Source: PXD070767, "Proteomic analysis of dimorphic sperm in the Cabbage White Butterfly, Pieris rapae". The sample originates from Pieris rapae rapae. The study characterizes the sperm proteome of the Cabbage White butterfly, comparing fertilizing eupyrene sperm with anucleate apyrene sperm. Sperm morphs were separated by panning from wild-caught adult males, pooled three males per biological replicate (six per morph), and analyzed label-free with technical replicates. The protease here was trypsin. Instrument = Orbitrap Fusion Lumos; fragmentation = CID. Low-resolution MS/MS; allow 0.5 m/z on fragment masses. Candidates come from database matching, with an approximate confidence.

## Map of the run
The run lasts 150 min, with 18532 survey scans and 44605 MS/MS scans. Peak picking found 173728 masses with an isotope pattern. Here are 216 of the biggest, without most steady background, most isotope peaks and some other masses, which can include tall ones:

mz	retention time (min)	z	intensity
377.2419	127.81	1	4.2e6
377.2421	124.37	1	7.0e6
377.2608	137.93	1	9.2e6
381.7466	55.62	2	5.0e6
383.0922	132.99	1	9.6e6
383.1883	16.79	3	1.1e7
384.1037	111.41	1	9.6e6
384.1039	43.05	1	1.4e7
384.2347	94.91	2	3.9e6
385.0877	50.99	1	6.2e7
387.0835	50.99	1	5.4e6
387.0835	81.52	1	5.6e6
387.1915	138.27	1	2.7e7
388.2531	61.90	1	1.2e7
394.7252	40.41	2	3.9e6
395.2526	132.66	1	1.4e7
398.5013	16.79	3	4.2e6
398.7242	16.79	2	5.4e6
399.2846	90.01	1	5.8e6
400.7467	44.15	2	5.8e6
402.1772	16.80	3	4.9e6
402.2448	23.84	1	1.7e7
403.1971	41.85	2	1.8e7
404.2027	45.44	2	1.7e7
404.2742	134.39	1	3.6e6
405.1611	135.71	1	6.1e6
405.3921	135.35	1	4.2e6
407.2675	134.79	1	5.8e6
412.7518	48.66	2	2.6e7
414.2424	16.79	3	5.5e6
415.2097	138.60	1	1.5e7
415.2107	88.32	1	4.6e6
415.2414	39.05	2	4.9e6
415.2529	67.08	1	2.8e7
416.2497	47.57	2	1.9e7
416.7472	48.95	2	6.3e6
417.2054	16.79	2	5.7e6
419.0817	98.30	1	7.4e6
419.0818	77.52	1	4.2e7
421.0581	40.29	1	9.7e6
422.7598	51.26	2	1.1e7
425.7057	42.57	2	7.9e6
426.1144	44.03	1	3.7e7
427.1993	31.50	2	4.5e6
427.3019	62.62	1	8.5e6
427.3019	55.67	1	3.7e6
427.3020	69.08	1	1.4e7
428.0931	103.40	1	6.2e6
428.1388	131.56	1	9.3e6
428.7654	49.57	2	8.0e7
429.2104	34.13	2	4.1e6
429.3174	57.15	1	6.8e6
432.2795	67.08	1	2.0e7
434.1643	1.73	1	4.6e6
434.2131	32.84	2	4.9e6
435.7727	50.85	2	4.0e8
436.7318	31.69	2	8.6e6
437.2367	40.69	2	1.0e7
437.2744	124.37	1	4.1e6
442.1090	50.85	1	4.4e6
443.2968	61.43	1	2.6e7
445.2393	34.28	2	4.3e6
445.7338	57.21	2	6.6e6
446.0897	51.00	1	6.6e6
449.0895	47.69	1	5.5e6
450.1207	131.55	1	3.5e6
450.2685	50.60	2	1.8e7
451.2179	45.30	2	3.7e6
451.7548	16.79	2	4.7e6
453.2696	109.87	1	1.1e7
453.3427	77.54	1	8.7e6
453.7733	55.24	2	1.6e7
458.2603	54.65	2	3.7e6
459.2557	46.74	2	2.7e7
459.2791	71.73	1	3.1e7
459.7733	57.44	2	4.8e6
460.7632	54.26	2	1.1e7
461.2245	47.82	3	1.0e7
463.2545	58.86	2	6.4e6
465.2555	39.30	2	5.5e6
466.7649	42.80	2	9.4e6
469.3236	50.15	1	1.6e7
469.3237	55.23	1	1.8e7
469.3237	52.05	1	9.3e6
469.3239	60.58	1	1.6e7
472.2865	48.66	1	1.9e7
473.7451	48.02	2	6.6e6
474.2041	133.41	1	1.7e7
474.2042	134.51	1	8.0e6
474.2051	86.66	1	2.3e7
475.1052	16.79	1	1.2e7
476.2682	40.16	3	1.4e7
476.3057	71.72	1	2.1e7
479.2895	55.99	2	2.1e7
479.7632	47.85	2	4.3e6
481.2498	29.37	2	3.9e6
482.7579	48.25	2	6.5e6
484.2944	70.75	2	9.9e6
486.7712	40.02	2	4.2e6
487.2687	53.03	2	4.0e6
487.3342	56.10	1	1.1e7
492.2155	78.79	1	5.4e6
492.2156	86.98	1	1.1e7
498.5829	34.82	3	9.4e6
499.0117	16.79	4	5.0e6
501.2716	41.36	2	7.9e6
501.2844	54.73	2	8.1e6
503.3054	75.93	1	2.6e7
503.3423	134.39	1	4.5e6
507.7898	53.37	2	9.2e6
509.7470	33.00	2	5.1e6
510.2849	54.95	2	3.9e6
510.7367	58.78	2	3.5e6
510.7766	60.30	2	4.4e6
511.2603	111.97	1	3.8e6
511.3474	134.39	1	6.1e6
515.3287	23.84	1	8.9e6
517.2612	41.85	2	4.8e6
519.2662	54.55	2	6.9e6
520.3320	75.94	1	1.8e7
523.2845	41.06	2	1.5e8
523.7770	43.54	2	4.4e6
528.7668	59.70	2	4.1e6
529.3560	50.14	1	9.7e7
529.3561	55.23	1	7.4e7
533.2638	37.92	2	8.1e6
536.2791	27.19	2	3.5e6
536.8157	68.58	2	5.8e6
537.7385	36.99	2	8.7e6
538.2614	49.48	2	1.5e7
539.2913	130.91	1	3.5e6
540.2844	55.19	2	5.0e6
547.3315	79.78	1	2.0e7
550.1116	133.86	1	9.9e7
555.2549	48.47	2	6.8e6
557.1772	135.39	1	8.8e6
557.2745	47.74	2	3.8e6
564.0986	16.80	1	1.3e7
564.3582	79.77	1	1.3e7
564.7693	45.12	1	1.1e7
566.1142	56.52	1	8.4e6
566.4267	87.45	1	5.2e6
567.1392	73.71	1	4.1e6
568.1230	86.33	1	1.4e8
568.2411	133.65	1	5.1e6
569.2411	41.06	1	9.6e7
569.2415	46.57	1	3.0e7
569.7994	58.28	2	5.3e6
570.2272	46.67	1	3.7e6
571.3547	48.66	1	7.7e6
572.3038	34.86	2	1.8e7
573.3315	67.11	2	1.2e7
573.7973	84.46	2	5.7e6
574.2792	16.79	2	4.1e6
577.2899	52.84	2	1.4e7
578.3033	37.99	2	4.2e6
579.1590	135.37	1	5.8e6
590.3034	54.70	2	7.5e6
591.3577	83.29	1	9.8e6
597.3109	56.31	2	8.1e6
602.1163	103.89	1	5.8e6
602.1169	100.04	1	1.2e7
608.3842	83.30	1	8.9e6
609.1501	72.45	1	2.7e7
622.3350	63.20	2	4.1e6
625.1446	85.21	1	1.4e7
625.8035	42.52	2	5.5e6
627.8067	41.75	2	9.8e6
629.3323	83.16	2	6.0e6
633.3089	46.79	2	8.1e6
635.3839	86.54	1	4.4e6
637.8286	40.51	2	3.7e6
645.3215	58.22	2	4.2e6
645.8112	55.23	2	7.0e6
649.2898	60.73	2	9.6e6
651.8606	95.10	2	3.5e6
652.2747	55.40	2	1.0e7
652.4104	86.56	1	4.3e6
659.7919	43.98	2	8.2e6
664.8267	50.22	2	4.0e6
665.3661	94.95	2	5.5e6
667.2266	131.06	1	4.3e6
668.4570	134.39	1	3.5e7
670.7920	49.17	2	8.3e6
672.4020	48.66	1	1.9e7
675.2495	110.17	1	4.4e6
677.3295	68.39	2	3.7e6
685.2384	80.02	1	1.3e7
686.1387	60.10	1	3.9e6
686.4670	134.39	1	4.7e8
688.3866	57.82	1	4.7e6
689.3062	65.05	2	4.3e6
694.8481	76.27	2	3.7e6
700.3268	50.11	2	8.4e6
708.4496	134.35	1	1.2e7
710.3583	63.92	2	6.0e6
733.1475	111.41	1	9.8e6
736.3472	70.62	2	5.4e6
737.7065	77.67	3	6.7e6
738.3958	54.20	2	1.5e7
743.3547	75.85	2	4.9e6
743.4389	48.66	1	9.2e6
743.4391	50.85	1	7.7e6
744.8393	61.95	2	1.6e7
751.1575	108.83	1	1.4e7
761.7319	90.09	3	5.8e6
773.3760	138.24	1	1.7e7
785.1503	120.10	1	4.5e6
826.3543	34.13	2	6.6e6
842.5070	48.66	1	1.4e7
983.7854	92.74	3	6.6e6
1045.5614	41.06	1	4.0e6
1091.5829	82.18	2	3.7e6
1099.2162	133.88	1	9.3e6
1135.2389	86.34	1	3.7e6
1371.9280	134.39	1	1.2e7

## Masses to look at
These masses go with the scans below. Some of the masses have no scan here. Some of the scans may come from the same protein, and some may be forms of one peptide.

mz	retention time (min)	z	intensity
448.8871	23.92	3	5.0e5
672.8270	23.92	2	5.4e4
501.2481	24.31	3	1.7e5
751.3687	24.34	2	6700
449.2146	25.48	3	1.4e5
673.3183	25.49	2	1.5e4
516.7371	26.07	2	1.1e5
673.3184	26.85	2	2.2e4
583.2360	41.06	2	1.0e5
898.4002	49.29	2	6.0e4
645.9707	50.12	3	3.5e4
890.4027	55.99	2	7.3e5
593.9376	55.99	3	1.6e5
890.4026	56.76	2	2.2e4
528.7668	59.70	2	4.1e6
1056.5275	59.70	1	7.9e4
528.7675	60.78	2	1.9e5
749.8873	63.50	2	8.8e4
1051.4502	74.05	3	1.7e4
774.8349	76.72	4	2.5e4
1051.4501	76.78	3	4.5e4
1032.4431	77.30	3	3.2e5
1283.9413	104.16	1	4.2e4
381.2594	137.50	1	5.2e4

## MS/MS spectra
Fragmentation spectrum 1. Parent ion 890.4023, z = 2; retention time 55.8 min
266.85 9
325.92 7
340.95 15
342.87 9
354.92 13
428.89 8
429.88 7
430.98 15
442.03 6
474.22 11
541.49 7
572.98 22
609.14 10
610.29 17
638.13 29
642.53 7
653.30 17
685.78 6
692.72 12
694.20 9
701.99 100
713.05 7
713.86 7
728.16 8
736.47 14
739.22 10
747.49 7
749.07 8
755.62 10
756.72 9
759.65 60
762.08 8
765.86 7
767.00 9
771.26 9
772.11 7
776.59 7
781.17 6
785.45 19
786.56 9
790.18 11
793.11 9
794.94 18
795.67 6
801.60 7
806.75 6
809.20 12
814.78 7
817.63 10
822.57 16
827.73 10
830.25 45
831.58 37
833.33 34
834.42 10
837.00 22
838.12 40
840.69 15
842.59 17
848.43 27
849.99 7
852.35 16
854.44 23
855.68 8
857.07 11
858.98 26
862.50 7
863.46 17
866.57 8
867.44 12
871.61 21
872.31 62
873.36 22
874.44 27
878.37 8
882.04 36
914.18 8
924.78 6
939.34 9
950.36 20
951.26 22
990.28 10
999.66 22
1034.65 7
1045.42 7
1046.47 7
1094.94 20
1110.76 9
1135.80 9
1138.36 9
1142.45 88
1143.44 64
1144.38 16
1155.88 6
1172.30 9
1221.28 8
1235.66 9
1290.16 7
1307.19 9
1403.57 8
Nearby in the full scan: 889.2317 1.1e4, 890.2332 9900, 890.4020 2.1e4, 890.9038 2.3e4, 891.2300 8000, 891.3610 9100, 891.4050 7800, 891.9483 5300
Top candidate: YVDPYPSQPMQDSPR
Assignment confidence: almost certain, 99%
Annotated peaks:
474.22 y4
610.29 a5
638.13 b5
653.30 y11++
701.99 y12++
759.65 y13++
830.25 y7
950.36 b8
1045.42 y9
1142.45 y10
1143.44 y10 M+1
1403.57 b12-H2O

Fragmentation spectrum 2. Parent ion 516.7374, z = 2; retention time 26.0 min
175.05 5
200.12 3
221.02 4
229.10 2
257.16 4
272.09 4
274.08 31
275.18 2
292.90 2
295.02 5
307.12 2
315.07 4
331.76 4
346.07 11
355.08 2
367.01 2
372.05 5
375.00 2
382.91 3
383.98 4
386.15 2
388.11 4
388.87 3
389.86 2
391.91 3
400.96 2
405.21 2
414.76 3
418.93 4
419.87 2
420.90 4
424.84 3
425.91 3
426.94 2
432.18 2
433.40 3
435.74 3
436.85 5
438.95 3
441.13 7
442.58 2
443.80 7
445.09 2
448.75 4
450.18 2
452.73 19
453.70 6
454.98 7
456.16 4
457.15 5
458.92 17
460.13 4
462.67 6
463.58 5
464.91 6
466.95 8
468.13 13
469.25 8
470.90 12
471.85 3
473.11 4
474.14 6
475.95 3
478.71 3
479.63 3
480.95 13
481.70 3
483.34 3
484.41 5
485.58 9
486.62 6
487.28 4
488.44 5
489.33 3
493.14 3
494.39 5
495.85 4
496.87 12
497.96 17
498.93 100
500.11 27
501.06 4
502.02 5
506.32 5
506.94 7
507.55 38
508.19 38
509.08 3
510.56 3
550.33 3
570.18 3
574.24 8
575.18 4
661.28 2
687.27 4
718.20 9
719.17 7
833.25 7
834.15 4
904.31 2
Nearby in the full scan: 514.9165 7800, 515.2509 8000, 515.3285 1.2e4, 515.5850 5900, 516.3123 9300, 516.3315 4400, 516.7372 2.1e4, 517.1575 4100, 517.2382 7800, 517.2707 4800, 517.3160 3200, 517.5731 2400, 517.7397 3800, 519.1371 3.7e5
Top candidate: GAADGSDINGR
Assignment confidence: almost certain, 99%
Annotated peaks:
175.05 y1
200.12 b3
315.07 b4
346.07 y3
372.05 b5
452.73 y9++
458.92 b6 or y4
507.55 precursor-H2O++
661.28 y6
687.27 b8
718.20 y7
833.25 y8
834.15 y8 M+1
904.31 y9

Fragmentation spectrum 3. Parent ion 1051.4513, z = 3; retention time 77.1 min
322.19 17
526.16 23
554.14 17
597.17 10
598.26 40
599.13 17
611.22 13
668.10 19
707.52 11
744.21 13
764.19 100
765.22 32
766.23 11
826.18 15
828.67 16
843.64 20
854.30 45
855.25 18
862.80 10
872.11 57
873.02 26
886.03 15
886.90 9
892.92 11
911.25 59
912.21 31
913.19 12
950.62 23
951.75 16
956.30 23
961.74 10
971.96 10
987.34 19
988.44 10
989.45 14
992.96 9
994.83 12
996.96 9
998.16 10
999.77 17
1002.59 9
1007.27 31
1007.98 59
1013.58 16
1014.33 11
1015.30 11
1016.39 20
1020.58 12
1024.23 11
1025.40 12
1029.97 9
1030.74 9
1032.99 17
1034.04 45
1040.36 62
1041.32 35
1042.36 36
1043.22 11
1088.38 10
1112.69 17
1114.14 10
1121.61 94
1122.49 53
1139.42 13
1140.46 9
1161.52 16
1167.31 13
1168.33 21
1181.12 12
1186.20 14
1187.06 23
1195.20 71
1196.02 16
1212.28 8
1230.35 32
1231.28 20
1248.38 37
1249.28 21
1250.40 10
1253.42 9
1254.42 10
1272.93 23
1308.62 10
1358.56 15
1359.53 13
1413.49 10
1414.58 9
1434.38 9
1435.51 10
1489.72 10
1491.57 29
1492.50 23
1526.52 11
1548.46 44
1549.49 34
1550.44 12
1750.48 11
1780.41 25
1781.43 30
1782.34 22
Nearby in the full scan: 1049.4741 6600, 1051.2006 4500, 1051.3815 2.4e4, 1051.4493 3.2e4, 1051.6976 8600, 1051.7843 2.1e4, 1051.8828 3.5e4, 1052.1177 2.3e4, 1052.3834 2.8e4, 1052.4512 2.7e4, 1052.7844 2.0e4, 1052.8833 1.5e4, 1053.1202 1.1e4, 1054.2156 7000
Top candidate: [+57.0215]-IPENALEC[+57.0215]HEYIEDENVEFPTC[+57.0215]C[+57.0215]AR
Assignment confidence: more likely than not, 70%
Annotated peaks:
707.52 b11++
764.19 y6
765.22 y6 M+1
828.67 b13++
886.03 b14++
911.25 y7
912.21 y7 M+1
950.62 b15++
994.83 y24+++
1007.27 b16++
1016.39 y16++
1040.36 y8
1041.32 y8 M+1
1121.61 b18++ or b9
1139.42 y9
1140.46 y9 M+1
1195.20 b19++
1253.42 y10
1413.49 b11
1414.58 b11 M+1
1489.72 b24++
1491.57 y24++
1526.52 b12

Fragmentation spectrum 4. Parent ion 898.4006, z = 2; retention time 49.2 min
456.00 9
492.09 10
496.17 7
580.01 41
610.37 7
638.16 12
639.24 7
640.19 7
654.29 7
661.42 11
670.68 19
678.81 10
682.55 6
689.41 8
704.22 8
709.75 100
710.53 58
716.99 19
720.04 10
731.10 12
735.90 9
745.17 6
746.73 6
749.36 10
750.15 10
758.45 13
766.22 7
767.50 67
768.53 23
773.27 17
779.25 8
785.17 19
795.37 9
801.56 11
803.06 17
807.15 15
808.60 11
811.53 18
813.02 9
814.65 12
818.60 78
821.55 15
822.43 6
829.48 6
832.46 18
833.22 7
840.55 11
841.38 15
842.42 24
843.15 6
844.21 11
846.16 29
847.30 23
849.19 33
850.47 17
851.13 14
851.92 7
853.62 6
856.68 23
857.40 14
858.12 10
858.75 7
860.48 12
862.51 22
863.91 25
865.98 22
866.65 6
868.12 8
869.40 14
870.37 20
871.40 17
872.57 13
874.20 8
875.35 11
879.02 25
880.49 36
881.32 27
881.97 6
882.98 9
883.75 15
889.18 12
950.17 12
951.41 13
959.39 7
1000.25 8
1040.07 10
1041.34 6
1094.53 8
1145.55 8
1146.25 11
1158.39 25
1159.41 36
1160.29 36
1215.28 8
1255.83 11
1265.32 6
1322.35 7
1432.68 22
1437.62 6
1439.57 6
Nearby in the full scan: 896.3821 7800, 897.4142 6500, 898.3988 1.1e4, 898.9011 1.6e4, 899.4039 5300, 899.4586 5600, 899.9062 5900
Against scan 1, the neutral mass is about 16.00 Da heavier. Recurring here: scan 1's b5. Moved by the same mass, divided by the ion's charge: scan 1's y10 to 1158.39, y11++ to 661.42, y12++ to 709.75, y13++ to 767.50.
Top candidate: YVDPYPSQPM[+15.9949]QDSPR
Assignment confidence: almost certain, 98%
Annotated peaks:
580.01 y10++
610.37 a5
638.16 b5
661.42 y11++
709.75 y12++
749.36 y6
767.50 y13++
829.48 y7-NH3
1158.39 y10
1437.62 b12

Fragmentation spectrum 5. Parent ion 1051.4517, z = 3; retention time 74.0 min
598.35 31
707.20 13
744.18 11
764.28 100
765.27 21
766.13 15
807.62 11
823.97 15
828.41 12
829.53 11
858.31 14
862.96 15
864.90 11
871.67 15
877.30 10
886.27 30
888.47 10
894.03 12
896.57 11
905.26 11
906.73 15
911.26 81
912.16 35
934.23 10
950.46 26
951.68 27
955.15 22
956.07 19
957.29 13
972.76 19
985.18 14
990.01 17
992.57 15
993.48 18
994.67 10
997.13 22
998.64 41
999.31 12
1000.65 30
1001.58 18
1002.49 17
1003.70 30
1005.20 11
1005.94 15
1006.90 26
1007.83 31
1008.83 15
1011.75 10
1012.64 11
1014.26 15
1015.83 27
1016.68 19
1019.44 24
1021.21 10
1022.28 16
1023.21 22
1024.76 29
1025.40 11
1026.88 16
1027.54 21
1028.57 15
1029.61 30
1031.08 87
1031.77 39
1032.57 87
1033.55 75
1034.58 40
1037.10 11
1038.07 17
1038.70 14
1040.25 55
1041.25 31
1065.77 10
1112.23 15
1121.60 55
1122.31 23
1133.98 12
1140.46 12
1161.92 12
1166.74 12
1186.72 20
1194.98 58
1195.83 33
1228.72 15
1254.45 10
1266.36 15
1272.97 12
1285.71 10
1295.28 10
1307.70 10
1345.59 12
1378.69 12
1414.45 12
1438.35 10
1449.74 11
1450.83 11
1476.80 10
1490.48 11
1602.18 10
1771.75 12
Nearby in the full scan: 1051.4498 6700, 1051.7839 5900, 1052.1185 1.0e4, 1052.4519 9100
Top candidate: [+57.0215]-IPENALEC[+57.0215]HEYIEDENVEFPTC[+57.0215]C[+57.0215]AR
Assignment confidence: more likely than not, 70%
Annotated peaks:
707.20 b11++
764.28 y6
765.27 y6 M+1
828.41 b13++
886.27 b14++
911.26 y7
912.16 y7 M+1
950.46 b15++
998.64 b16-H2O++
1007.83 b16++
1040.25 y8
1041.25 y8 M+1
1121.60 b18++ or b9
1194.98 b19++
1378.69 y22++

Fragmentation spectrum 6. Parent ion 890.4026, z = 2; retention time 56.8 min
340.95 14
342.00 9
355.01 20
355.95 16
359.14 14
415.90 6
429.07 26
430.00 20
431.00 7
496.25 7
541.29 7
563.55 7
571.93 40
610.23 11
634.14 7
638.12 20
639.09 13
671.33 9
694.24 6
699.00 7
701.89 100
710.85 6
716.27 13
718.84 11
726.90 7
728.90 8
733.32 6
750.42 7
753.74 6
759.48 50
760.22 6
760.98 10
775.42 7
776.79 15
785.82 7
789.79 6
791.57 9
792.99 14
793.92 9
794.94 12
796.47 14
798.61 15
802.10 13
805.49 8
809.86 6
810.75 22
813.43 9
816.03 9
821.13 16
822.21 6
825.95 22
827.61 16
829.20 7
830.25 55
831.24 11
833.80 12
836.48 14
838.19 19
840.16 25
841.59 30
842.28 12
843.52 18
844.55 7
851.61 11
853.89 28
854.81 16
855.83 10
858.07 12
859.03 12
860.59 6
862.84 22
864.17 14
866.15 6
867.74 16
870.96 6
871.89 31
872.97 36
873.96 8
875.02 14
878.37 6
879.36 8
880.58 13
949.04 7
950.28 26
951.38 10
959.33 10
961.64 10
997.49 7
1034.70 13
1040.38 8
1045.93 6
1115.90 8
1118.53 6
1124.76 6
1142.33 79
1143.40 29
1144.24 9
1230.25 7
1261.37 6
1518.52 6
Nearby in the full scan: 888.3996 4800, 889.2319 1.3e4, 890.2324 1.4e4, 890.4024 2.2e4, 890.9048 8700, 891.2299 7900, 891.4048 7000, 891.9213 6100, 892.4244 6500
The same precursor as scan 1. Recurring here: that scan's b5, b8, y7, y10, y12++ and y13++.
Top candidate: YVDPYPSQPMQDSPR
Assignment confidence: almost certain, 99%
Annotated peaks:
359.14 y3
571.93 y10++
610.23 a5
638.12 b5
701.89 y12++
716.27 y6-NH3
733.32 y6
759.48 y13++
830.25 y7
831.24 y7 M+1
950.28 b8
951.38 b8 M+1
1142.33 y10
1143.40 y10 M+1

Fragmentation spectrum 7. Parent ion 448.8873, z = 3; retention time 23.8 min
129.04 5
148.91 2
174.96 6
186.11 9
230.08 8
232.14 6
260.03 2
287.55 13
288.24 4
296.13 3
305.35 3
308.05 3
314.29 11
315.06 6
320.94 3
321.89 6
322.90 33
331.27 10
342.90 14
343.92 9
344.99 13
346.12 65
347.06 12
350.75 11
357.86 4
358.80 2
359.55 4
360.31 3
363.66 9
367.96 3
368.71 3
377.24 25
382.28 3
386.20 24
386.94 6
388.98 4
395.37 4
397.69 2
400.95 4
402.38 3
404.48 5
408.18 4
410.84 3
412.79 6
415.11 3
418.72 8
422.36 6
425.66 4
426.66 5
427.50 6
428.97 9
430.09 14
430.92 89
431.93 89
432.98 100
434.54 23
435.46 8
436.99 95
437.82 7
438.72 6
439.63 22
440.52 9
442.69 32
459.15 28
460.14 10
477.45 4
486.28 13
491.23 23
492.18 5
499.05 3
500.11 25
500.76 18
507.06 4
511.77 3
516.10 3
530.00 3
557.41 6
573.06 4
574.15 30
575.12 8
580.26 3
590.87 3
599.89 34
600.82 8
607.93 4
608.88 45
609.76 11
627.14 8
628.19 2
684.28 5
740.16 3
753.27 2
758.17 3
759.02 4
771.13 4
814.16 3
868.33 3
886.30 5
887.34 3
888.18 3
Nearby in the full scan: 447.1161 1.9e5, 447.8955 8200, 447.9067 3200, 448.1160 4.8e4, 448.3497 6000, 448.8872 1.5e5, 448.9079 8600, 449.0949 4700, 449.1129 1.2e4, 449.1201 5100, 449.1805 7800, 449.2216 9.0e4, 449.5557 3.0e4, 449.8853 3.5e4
Top candidate: GAGKPTDGSDINGR
Assignment confidence: almost certain, 99%
Annotated peaks:
129.04 b2
174.96 y1
186.11 b3
232.14 y2
287.55 y5++
314.29 b7++ or b4
331.27 y6++
342.90 b8++
346.12 y3
350.75 y7-H2O++
377.24 b9-H2O++
386.20 b9++
430.09 y13+++
442.69 precursor-H2O+++
459.15 y4
460.14 y4 M+1
491.23 b11-H2O++
500.11 b11++
574.15 y5
575.12 y5 M+1
599.89 y12-H2O++
608.88 y12++
627.14 b7
628.19 b7 M+1
684.28 b8
886.30 b10
887.34 b10 M+1

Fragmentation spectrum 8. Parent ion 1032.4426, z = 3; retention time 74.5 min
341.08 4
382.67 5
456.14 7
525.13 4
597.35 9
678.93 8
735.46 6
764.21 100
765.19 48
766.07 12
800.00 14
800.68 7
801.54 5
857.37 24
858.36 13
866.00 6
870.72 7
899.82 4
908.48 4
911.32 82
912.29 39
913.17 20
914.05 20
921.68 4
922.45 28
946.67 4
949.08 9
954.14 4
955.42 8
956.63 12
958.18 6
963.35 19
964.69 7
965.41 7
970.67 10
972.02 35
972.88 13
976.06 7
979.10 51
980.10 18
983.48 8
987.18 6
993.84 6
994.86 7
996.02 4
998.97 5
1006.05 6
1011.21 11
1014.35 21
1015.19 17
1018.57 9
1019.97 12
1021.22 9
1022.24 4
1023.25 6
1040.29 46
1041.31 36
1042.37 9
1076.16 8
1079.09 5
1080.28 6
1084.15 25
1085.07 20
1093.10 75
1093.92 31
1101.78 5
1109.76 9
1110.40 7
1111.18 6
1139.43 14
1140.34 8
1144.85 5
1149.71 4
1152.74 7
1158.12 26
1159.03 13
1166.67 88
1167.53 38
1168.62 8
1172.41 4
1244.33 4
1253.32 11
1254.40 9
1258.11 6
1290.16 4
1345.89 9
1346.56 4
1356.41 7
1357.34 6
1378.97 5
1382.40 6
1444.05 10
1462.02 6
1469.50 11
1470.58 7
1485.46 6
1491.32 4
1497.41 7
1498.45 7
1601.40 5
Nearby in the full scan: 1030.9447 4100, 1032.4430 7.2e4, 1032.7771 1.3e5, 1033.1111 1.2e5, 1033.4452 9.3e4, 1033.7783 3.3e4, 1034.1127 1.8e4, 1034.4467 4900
Top candidate: IPENALEC[+57.0215]HEYIEDENVEFPTC[+57.0215]C[+57.0215]AR
Assignment confidence: almost certain, 99%
Annotated peaks:
382.67 y6++
456.14 y7++
525.13 b5
597.35 b10++
678.93 b11++
735.46 b12++
764.21 y6
765.19 y6 M+1
800.00 b13++
857.37 b14++
911.32 y7
912.29 y7 M+1
979.10 b16++
1040.29 y8
1041.31 y8 M+1
1093.10 b18++
1139.43 y9
1140.34 y9 M+1
1166.67 b19++
1253.32 y10
1254.40 y10 M+1
1345.89 b22++
1356.41 b11
1357.34 b11 M+1
1382.40 y11
1469.50 b12
1470.58 b12 M+1
1497.41 y12
1498.45 y12 M+1

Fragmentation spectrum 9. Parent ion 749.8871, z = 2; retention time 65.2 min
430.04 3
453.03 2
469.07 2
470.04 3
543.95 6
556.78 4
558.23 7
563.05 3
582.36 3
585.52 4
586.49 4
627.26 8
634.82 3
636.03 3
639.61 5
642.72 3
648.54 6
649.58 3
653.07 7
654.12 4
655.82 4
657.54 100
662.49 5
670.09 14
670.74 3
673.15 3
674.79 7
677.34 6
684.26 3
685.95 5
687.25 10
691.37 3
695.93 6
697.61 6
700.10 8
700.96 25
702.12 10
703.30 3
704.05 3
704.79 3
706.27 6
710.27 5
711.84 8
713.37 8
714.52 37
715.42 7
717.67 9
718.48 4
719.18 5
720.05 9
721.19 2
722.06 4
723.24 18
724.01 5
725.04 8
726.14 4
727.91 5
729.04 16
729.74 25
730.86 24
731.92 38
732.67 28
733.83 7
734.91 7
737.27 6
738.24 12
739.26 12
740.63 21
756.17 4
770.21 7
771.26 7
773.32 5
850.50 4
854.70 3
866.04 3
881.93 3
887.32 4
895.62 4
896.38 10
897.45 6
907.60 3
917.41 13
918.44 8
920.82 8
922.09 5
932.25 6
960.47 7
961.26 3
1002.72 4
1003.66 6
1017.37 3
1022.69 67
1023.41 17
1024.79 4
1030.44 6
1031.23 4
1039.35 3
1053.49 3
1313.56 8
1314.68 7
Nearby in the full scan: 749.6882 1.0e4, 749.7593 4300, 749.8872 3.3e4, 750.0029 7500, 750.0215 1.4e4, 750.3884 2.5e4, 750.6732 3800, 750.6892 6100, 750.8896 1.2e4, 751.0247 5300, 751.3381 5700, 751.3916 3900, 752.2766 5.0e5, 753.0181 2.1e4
Top candidate: GQPGELFPDKPWK
Assignment confidence: highly likely, 95%
Annotated peaks:
430.04 y3
469.07 b5
558.23 y4
657.54 y11++
673.15 y5
729.04 b7
740.63 precursor-H2O++
917.41 y7
918.44 y7 M+1
1030.44 y8
1313.56 y11
1314.68 y11 M+1

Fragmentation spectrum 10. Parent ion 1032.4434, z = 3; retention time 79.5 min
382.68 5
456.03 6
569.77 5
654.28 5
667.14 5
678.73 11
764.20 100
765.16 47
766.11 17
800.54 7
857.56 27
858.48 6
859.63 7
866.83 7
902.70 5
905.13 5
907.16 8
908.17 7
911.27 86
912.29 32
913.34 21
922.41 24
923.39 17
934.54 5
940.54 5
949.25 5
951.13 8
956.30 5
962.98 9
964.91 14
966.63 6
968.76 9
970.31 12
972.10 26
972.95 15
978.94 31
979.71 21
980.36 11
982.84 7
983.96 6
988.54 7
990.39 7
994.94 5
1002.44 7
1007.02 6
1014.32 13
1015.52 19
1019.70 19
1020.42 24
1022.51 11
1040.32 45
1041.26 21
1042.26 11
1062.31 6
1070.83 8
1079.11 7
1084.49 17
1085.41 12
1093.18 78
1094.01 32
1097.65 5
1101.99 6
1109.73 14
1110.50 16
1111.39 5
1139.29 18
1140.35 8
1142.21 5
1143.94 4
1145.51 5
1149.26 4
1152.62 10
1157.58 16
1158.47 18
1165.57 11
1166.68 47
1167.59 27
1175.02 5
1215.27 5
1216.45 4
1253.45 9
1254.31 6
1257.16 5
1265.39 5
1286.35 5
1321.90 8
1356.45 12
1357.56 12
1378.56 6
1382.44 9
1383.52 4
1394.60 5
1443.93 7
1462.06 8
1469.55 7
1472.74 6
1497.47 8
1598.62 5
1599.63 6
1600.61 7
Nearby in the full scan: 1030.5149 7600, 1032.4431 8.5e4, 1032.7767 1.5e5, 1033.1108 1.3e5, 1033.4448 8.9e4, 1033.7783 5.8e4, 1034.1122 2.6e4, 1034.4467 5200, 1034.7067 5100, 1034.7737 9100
Same precursor as scan 8, but 5 min later. Shared peaks include scan 8's y6, y6++, y7, y8, y9, y10, y11 and y12.
Top candidate: IPENALEC[+57.0215]HEYIEDENVEFPTC[+57.0215]C[+57.0215]AR
Assignment confidence: almost certain, 99%
Annotated peaks:
382.68 y6++
667.14 y5
678.73 b11++
764.20 y6
765.16 y6 M+1
857.56 b14++
911.27 y7
912.29 y7 M+1
978.94 b16++
1019.70 b17-H2O++ or b17-NH3++
1040.32 y8
1041.26 y8 M+1
1093.18 b18++
1139.29 y9
1140.35 y9 M+1
1157.58 b19-H2O++
1166.68 b19++
1253.45 y10
1254.31 y10 M+1
1265.39 b21++
1321.90 y21++
1356.45 b11
1357.56 b11 M+1
1378.56 y22++
1382.44 y11
1383.52 y11 M+1
1469.55 b12
1497.47 y12
1598.62 b13
1599.63 b13 M+1

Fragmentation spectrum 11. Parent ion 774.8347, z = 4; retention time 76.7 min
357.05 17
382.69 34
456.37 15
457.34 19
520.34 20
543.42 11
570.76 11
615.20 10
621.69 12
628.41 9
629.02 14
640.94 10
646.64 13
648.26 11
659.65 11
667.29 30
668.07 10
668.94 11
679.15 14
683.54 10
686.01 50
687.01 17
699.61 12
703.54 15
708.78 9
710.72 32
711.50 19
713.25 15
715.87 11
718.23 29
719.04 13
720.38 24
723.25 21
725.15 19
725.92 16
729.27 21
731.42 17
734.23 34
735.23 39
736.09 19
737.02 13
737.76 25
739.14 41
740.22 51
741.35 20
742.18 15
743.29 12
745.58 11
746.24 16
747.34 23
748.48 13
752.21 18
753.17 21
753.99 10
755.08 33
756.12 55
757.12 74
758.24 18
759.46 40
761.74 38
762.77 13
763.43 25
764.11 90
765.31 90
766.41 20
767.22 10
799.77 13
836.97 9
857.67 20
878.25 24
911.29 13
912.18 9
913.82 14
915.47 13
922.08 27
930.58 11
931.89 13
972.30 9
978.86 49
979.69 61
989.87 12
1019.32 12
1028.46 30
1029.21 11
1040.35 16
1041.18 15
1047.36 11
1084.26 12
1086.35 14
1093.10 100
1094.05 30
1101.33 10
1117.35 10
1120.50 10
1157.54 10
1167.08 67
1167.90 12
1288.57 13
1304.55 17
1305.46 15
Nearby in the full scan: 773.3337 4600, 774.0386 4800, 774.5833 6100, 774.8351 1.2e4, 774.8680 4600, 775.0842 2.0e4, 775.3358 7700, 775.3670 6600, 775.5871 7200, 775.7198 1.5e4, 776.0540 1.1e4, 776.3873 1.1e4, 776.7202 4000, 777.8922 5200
Top candidate: IPENALEC[+57.0215]HEYIEDENVEFPTC[+57.0215]C[+57.0215]AR with an M+1 precursor
Assignment confidence: almost certain, 99%
Annotated peaks:
382.69 y6++
667.29 y5
735.23 b12++
764.11 y6
799.77 b13++
911.29 y7
912.18 y7 M+1
922.08 b15++
978.86 b16++
1028.46 b17++
1040.35 y8
1093.10 b18++

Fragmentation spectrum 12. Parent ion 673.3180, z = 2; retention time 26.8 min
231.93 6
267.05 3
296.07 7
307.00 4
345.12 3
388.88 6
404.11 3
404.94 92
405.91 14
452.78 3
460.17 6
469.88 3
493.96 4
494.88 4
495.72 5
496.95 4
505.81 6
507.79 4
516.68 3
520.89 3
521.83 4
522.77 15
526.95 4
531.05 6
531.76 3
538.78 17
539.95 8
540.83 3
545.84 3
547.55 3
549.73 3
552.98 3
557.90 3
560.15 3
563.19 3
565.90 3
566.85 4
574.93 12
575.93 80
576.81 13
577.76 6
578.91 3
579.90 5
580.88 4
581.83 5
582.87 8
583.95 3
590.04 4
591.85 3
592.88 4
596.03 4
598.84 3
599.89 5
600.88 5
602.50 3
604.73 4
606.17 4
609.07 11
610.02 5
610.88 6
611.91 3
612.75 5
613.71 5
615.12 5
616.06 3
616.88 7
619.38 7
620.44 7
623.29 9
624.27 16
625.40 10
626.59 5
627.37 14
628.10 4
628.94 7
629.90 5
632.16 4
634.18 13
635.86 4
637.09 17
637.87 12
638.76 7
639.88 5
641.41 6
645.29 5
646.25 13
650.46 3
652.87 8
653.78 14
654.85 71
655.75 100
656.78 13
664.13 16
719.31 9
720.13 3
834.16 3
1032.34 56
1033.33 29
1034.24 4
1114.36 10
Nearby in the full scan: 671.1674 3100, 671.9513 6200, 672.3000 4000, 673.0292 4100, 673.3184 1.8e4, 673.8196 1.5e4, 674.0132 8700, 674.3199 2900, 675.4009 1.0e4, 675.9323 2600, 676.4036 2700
Top candidate: GAGKPTDGSDIN[+0.9840]GR
Assignment confidence: highly likely, 95%
Annotated peaks:
231.93 y2
296.07 b4-H2O
460.17 y4
574.93 y5
609.07 b7-H2O or y12++
627.37 b7
664.13 precursor-H2O++
719.31 y7
720.13 y7 M+1
834.16 y8
1032.34 y10
1033.33 y10 M+1
1114.36 b12

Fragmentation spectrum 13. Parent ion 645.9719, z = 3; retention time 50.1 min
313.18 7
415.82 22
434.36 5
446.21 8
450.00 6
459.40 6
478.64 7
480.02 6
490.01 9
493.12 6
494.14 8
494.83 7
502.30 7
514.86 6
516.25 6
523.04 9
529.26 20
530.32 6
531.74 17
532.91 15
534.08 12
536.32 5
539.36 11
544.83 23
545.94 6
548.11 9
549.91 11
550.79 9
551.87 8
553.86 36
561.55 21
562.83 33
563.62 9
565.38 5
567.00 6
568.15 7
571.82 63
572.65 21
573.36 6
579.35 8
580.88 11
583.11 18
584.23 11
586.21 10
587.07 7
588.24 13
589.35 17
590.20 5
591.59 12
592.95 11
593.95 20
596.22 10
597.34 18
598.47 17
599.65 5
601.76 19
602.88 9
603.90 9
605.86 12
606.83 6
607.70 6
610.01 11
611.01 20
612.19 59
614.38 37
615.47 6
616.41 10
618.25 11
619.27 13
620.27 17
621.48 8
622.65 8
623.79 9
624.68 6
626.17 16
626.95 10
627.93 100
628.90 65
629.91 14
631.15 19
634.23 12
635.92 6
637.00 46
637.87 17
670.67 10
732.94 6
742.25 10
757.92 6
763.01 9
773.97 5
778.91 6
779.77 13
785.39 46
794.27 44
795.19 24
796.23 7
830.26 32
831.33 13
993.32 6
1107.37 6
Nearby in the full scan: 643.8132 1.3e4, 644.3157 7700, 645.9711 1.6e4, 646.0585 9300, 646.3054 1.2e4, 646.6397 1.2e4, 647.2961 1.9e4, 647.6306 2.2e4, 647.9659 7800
Top candidate: no confident match

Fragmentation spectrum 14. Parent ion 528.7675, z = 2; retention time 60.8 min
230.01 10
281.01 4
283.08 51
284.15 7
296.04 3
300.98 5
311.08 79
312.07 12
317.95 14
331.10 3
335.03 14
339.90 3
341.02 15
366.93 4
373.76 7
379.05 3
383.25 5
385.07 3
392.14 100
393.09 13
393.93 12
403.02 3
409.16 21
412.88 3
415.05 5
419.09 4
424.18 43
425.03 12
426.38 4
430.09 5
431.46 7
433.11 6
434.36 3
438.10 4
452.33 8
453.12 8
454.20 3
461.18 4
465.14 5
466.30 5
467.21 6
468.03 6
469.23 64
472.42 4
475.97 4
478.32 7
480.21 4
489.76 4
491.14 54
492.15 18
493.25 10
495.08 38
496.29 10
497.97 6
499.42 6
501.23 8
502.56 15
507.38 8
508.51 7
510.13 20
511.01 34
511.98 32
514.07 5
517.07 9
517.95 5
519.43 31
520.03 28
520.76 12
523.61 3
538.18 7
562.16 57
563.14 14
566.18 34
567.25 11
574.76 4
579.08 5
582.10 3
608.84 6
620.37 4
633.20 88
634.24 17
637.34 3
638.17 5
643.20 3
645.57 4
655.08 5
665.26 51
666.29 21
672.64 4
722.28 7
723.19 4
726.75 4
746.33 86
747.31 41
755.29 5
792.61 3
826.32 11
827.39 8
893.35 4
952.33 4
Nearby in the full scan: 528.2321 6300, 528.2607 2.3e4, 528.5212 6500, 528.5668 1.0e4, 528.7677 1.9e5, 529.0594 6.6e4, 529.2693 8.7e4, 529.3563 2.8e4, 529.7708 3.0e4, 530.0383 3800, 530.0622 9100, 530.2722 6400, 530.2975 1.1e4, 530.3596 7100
Top candidate: YFIAAVGC[+57.0215]R
Assignment confidence: almost certain, 99%
Annotated peaks:
283.08 a2
311.08 b2
317.95 y2-NH3
335.03 y2
392.14 y3
393.09 y3 M+1
424.18 b3
425.03 b3 M+1
491.14 y4
492.15 y4 M+1
495.08 b4
519.43 precursor-H2O++
562.16 y5
563.14 y5 M+1
566.18 b5
567.25 b5 M+1
633.20 y6
634.24 y6 M+1
665.26 b6
666.29 b6 M+1
722.28 b7
723.19 b7 M+1
746.33 y7
747.31 y7 M+1
893.35 y8

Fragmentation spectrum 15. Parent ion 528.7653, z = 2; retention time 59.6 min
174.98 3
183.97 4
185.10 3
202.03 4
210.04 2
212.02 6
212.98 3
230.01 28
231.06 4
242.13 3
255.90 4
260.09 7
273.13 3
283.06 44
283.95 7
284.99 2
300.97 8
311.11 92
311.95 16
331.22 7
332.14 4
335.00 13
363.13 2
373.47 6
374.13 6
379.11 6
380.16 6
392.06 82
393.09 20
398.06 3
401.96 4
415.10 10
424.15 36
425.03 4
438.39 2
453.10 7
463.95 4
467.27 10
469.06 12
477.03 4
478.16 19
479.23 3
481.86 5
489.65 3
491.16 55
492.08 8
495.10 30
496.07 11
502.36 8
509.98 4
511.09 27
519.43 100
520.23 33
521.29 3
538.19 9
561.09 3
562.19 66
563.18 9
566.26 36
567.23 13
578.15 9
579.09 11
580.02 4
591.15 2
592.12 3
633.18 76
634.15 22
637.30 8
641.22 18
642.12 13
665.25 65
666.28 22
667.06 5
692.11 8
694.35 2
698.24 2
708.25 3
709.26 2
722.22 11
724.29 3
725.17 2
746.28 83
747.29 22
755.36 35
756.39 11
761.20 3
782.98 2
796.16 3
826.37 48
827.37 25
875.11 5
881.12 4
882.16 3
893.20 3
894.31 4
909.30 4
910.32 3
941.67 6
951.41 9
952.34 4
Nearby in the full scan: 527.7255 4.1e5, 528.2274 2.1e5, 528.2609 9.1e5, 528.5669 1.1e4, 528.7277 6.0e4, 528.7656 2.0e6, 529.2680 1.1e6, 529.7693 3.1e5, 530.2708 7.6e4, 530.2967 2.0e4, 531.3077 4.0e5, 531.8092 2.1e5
Same precursor as scan 14. Recurring here: scan 14's b6, b7, y2, y3, y4, y5, y6 and y7.
Top candidate: YFIAAVGC[+57.0215]R
Assignment confidence: almost certain, 99%
Annotated peaks:
174.98 y1
283.06 a2
311.11 b2
335.00 y2
392.06 y3
393.09 y3 M+1
424.15 b3
425.03 b3 M+1
491.16 y4
492.08 y4 M+1
495.10 b4
496.07 b4 M+1
519.43 precursor-H2O++
538.19 a5
562.19 y5
563.18 y5 M+1
566.26 b5
567.23 b5 M+1
633.18 y6
634.15 y6 M+1
637.30 a6
665.25 b6
666.28 b6 M+1
694.35 a7
722.22 b7
746.28 y7
747.29 y7 M+1

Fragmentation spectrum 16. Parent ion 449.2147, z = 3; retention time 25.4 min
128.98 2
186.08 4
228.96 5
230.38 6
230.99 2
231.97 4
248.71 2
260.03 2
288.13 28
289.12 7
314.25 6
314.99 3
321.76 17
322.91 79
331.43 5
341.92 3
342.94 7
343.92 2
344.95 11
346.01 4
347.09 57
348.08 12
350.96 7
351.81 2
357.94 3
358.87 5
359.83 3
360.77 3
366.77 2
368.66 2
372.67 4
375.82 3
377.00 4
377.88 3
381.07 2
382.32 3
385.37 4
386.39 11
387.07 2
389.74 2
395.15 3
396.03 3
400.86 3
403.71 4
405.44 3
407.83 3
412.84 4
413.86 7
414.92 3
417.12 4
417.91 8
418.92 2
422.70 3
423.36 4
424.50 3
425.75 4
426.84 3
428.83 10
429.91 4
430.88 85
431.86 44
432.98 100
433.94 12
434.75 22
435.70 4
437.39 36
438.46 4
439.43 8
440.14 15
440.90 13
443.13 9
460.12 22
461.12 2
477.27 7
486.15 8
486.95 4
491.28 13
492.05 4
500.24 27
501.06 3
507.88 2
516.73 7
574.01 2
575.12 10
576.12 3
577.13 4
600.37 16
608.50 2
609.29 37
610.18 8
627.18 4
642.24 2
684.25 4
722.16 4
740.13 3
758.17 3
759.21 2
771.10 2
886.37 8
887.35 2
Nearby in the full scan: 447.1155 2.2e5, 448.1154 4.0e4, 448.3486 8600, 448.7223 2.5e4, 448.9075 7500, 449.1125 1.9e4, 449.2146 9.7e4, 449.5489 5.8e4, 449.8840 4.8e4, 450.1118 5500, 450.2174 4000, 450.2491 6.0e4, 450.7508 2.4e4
Same neutral mass as scan 12, at another charge. Recurring here: that scan's b7, y2, y4 and y5.
Top candidate: GAGKPTDGSDIN[+0.9840]GR
Assignment confidence: almost certain, 98%
Annotated peaks:
128.98 b2
186.08 b3
231.97 y2
288.13 y5++
347.09 y3
386.39 b9++
434.75 b10-H2O++
460.12 y4
461.12 y4 M+1
491.28 b11-H2O++
500.24 b11++
575.12 y5
576.12 y5 M+1
600.37 y12-H2O++
609.29 y12++
627.18 b7
684.25 b8
886.37 b10
887.35 b10 M+1

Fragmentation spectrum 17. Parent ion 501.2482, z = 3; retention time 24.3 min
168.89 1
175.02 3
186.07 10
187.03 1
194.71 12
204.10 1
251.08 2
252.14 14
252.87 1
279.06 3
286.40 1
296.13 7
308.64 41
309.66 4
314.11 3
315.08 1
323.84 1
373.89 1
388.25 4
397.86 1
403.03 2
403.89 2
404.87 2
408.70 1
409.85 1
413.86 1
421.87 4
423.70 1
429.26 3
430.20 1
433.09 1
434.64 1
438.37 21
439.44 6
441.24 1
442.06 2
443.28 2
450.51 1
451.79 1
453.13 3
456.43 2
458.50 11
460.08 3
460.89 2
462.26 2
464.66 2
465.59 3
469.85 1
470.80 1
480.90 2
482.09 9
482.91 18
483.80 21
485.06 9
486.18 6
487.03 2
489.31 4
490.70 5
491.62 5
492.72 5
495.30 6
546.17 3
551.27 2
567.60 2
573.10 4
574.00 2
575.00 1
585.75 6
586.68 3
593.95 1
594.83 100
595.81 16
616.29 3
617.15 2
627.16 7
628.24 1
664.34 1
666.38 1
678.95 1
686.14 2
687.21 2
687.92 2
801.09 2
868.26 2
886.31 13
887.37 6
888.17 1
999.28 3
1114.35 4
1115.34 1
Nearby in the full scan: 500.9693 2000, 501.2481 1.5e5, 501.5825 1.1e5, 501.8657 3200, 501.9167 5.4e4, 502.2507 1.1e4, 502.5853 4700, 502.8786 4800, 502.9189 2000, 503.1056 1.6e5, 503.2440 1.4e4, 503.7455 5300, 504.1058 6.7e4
Relative to scan 16, this peptide measures about 156.10 Da heavier. Shared peaks include that scan's b3, b7 and b10. Shifted by that mass, divided by the ion's charge: that scan's y2 to 388.25 (y3 here), y4 to 616.29 (y5 here), y12++ to 687.21 (y13++ here).
Top candidate: GAGKPTDGSDIN[+0.9840]GRR
Assignment confidence: almost certain, 99%
Annotated peaks:
175.02 y1
186.07 b3
194.71 y3++
252.14 y4++
296.13 b4-H2O
308.64 y5++
388.25 y3
438.37 y8++
458.50 y13+++
485.06 y4-H2O
546.17 y10++
594.83 y11++
616.29 y5
627.16 b7
628.24 b7 M+1
687.21 y13++
886.31 b10
887.37 b10 M+1
999.28 b11
1114.35 b12
1115.34 b12 M+1

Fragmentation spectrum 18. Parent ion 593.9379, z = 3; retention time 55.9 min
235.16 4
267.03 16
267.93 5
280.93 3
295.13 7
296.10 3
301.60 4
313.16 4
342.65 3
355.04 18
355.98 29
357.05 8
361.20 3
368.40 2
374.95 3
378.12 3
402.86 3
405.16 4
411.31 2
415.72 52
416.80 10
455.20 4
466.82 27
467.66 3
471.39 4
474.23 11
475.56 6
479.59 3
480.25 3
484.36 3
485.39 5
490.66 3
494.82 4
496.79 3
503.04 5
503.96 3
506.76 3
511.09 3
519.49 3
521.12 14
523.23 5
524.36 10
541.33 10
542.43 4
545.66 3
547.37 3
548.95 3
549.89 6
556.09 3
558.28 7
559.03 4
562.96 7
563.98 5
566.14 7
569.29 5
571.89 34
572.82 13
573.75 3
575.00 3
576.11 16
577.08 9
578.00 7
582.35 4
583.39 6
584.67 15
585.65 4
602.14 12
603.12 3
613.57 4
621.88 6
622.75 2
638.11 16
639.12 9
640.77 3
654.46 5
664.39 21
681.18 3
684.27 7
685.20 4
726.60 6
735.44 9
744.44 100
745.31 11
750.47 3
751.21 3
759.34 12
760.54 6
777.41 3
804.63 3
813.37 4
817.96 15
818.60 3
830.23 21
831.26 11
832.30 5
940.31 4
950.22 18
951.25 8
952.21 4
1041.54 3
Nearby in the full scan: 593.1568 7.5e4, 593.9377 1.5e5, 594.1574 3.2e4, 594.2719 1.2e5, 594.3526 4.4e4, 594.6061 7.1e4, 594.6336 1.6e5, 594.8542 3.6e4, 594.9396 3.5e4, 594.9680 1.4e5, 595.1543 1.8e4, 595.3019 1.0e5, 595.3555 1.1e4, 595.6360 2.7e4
The same neutral mass as scan 6, at another charge. The peaks in common include scan 6's b5, b8, y7, y10++ and y13++.
Top candidate: YVDPYPSQPMQDSPR
Assignment confidence: almost certain, 99%
Annotated peaks:
378.12 b3
415.72 y7++
466.82 b8-H2O++
474.23 y4
479.59 y8++
524.36 b9++
571.89 y10++
602.14 y5
603.12 y5 M+1
638.11 b5
759.34 y13++
830.23 y7
831.26 y7 M+1
950.22 b8
951.25 b8 M+1

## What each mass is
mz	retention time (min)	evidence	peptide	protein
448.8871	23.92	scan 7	GAGKPTDGSDINGR	Single domain-containing protein (A0A9P0TL75)
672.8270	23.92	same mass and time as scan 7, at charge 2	GAGKPTDGSDINGR	Single domain-containing protein (A0A9P0TL75)
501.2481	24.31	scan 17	GAGKPTDGSDIN[+0.9840]GRR	Single domain-containing protein (A0A9P0TL75)
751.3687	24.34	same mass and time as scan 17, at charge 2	GAGKPTDGSDIN[+0.9840]GRR	Single domain-containing protein (A0A9P0TL75)
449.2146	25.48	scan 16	GAGKPTDGSDIN[+0.9840]GR	Single domain-containing protein (A0A9P0TL75)
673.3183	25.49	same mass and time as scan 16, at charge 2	GAGKPTDGSDIN[+0.9840]GR	Single domain-containing protein (A0A9P0TL75)
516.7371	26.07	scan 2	GAADGSDINGR	a variant or close relative of Single domain-containing protein (A0A9P0TL75)
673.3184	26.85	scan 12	GAGKPTDGSDIN[+0.9840]GR	Single domain-containing protein (A0A9P0TL75)
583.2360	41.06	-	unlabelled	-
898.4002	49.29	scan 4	YVDPYPSQPM[+15.9949]QDSPR	Single domain-containing protein (A0A9P0TL75)
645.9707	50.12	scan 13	unlabelled	-
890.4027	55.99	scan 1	YVDPYPSQPMQDSPR	Single domain-containing protein (A0A9P0TL75)
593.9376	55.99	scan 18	YVDPYPSQPMQDSPR	Single domain-containing protein (A0A9P0TL75)
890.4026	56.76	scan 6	YVDPYPSQPMQDSPR	Single domain-containing protein (A0A9P0TL75)
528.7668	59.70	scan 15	YFIAAVGC[+57.0215]R	Single domain-containing protein (A0A9P0TL75)
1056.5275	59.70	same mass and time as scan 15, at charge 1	YFIAAVGC[+57.0215]R	Single domain-containing protein (A0A9P0TL75)
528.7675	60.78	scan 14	YFIAAVGC[+57.0215]R	Single domain-containing protein (A0A9P0TL75)
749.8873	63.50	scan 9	GQPGELFPDKPWK	Single domain-containing protein (A0A9P0TL75)
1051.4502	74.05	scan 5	[+57.0215]-IPENALEC[+57.0215]HEYIEDENVEFPTC[+57.0215]C[+57.0215]AR (uncertain)	Single domain-containing protein (A0A9P0TL75), if the peptide is right
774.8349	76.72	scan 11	IPENALEC[+57.0215]HEYIEDENVEFPTC[+57.0215]C[+57.0215]AR with an M+1 precursor	Single domain-containing protein (A0A9P0TL75)
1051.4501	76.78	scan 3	[+57.0215]-IPENALEC[+57.0215]HEYIEDENVEFPTC[+57.0215]C[+57.0215]AR (uncertain)	Single domain-containing protein (A0A9P0TL75), if the peptide is right
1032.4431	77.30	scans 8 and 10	IPENALEC[+57.0215]HEYIEDENVEFPTC[+57.0215]C[+57.0215]AR	Single domain-containing protein (A0A9P0TL75)
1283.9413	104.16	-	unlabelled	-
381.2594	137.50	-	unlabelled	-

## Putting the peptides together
- Scans 1, 2, 4, 6, 7, 8, 9, 10, 11, 12, 14, 15, 16, 17 and 18: 7 peptides of Single domain-containing protein (PIBRA_LOCUS8417, A0A9P0TL75, Pieris brassicae) or of its close relatives. Scans 3 and 5 may belong here too.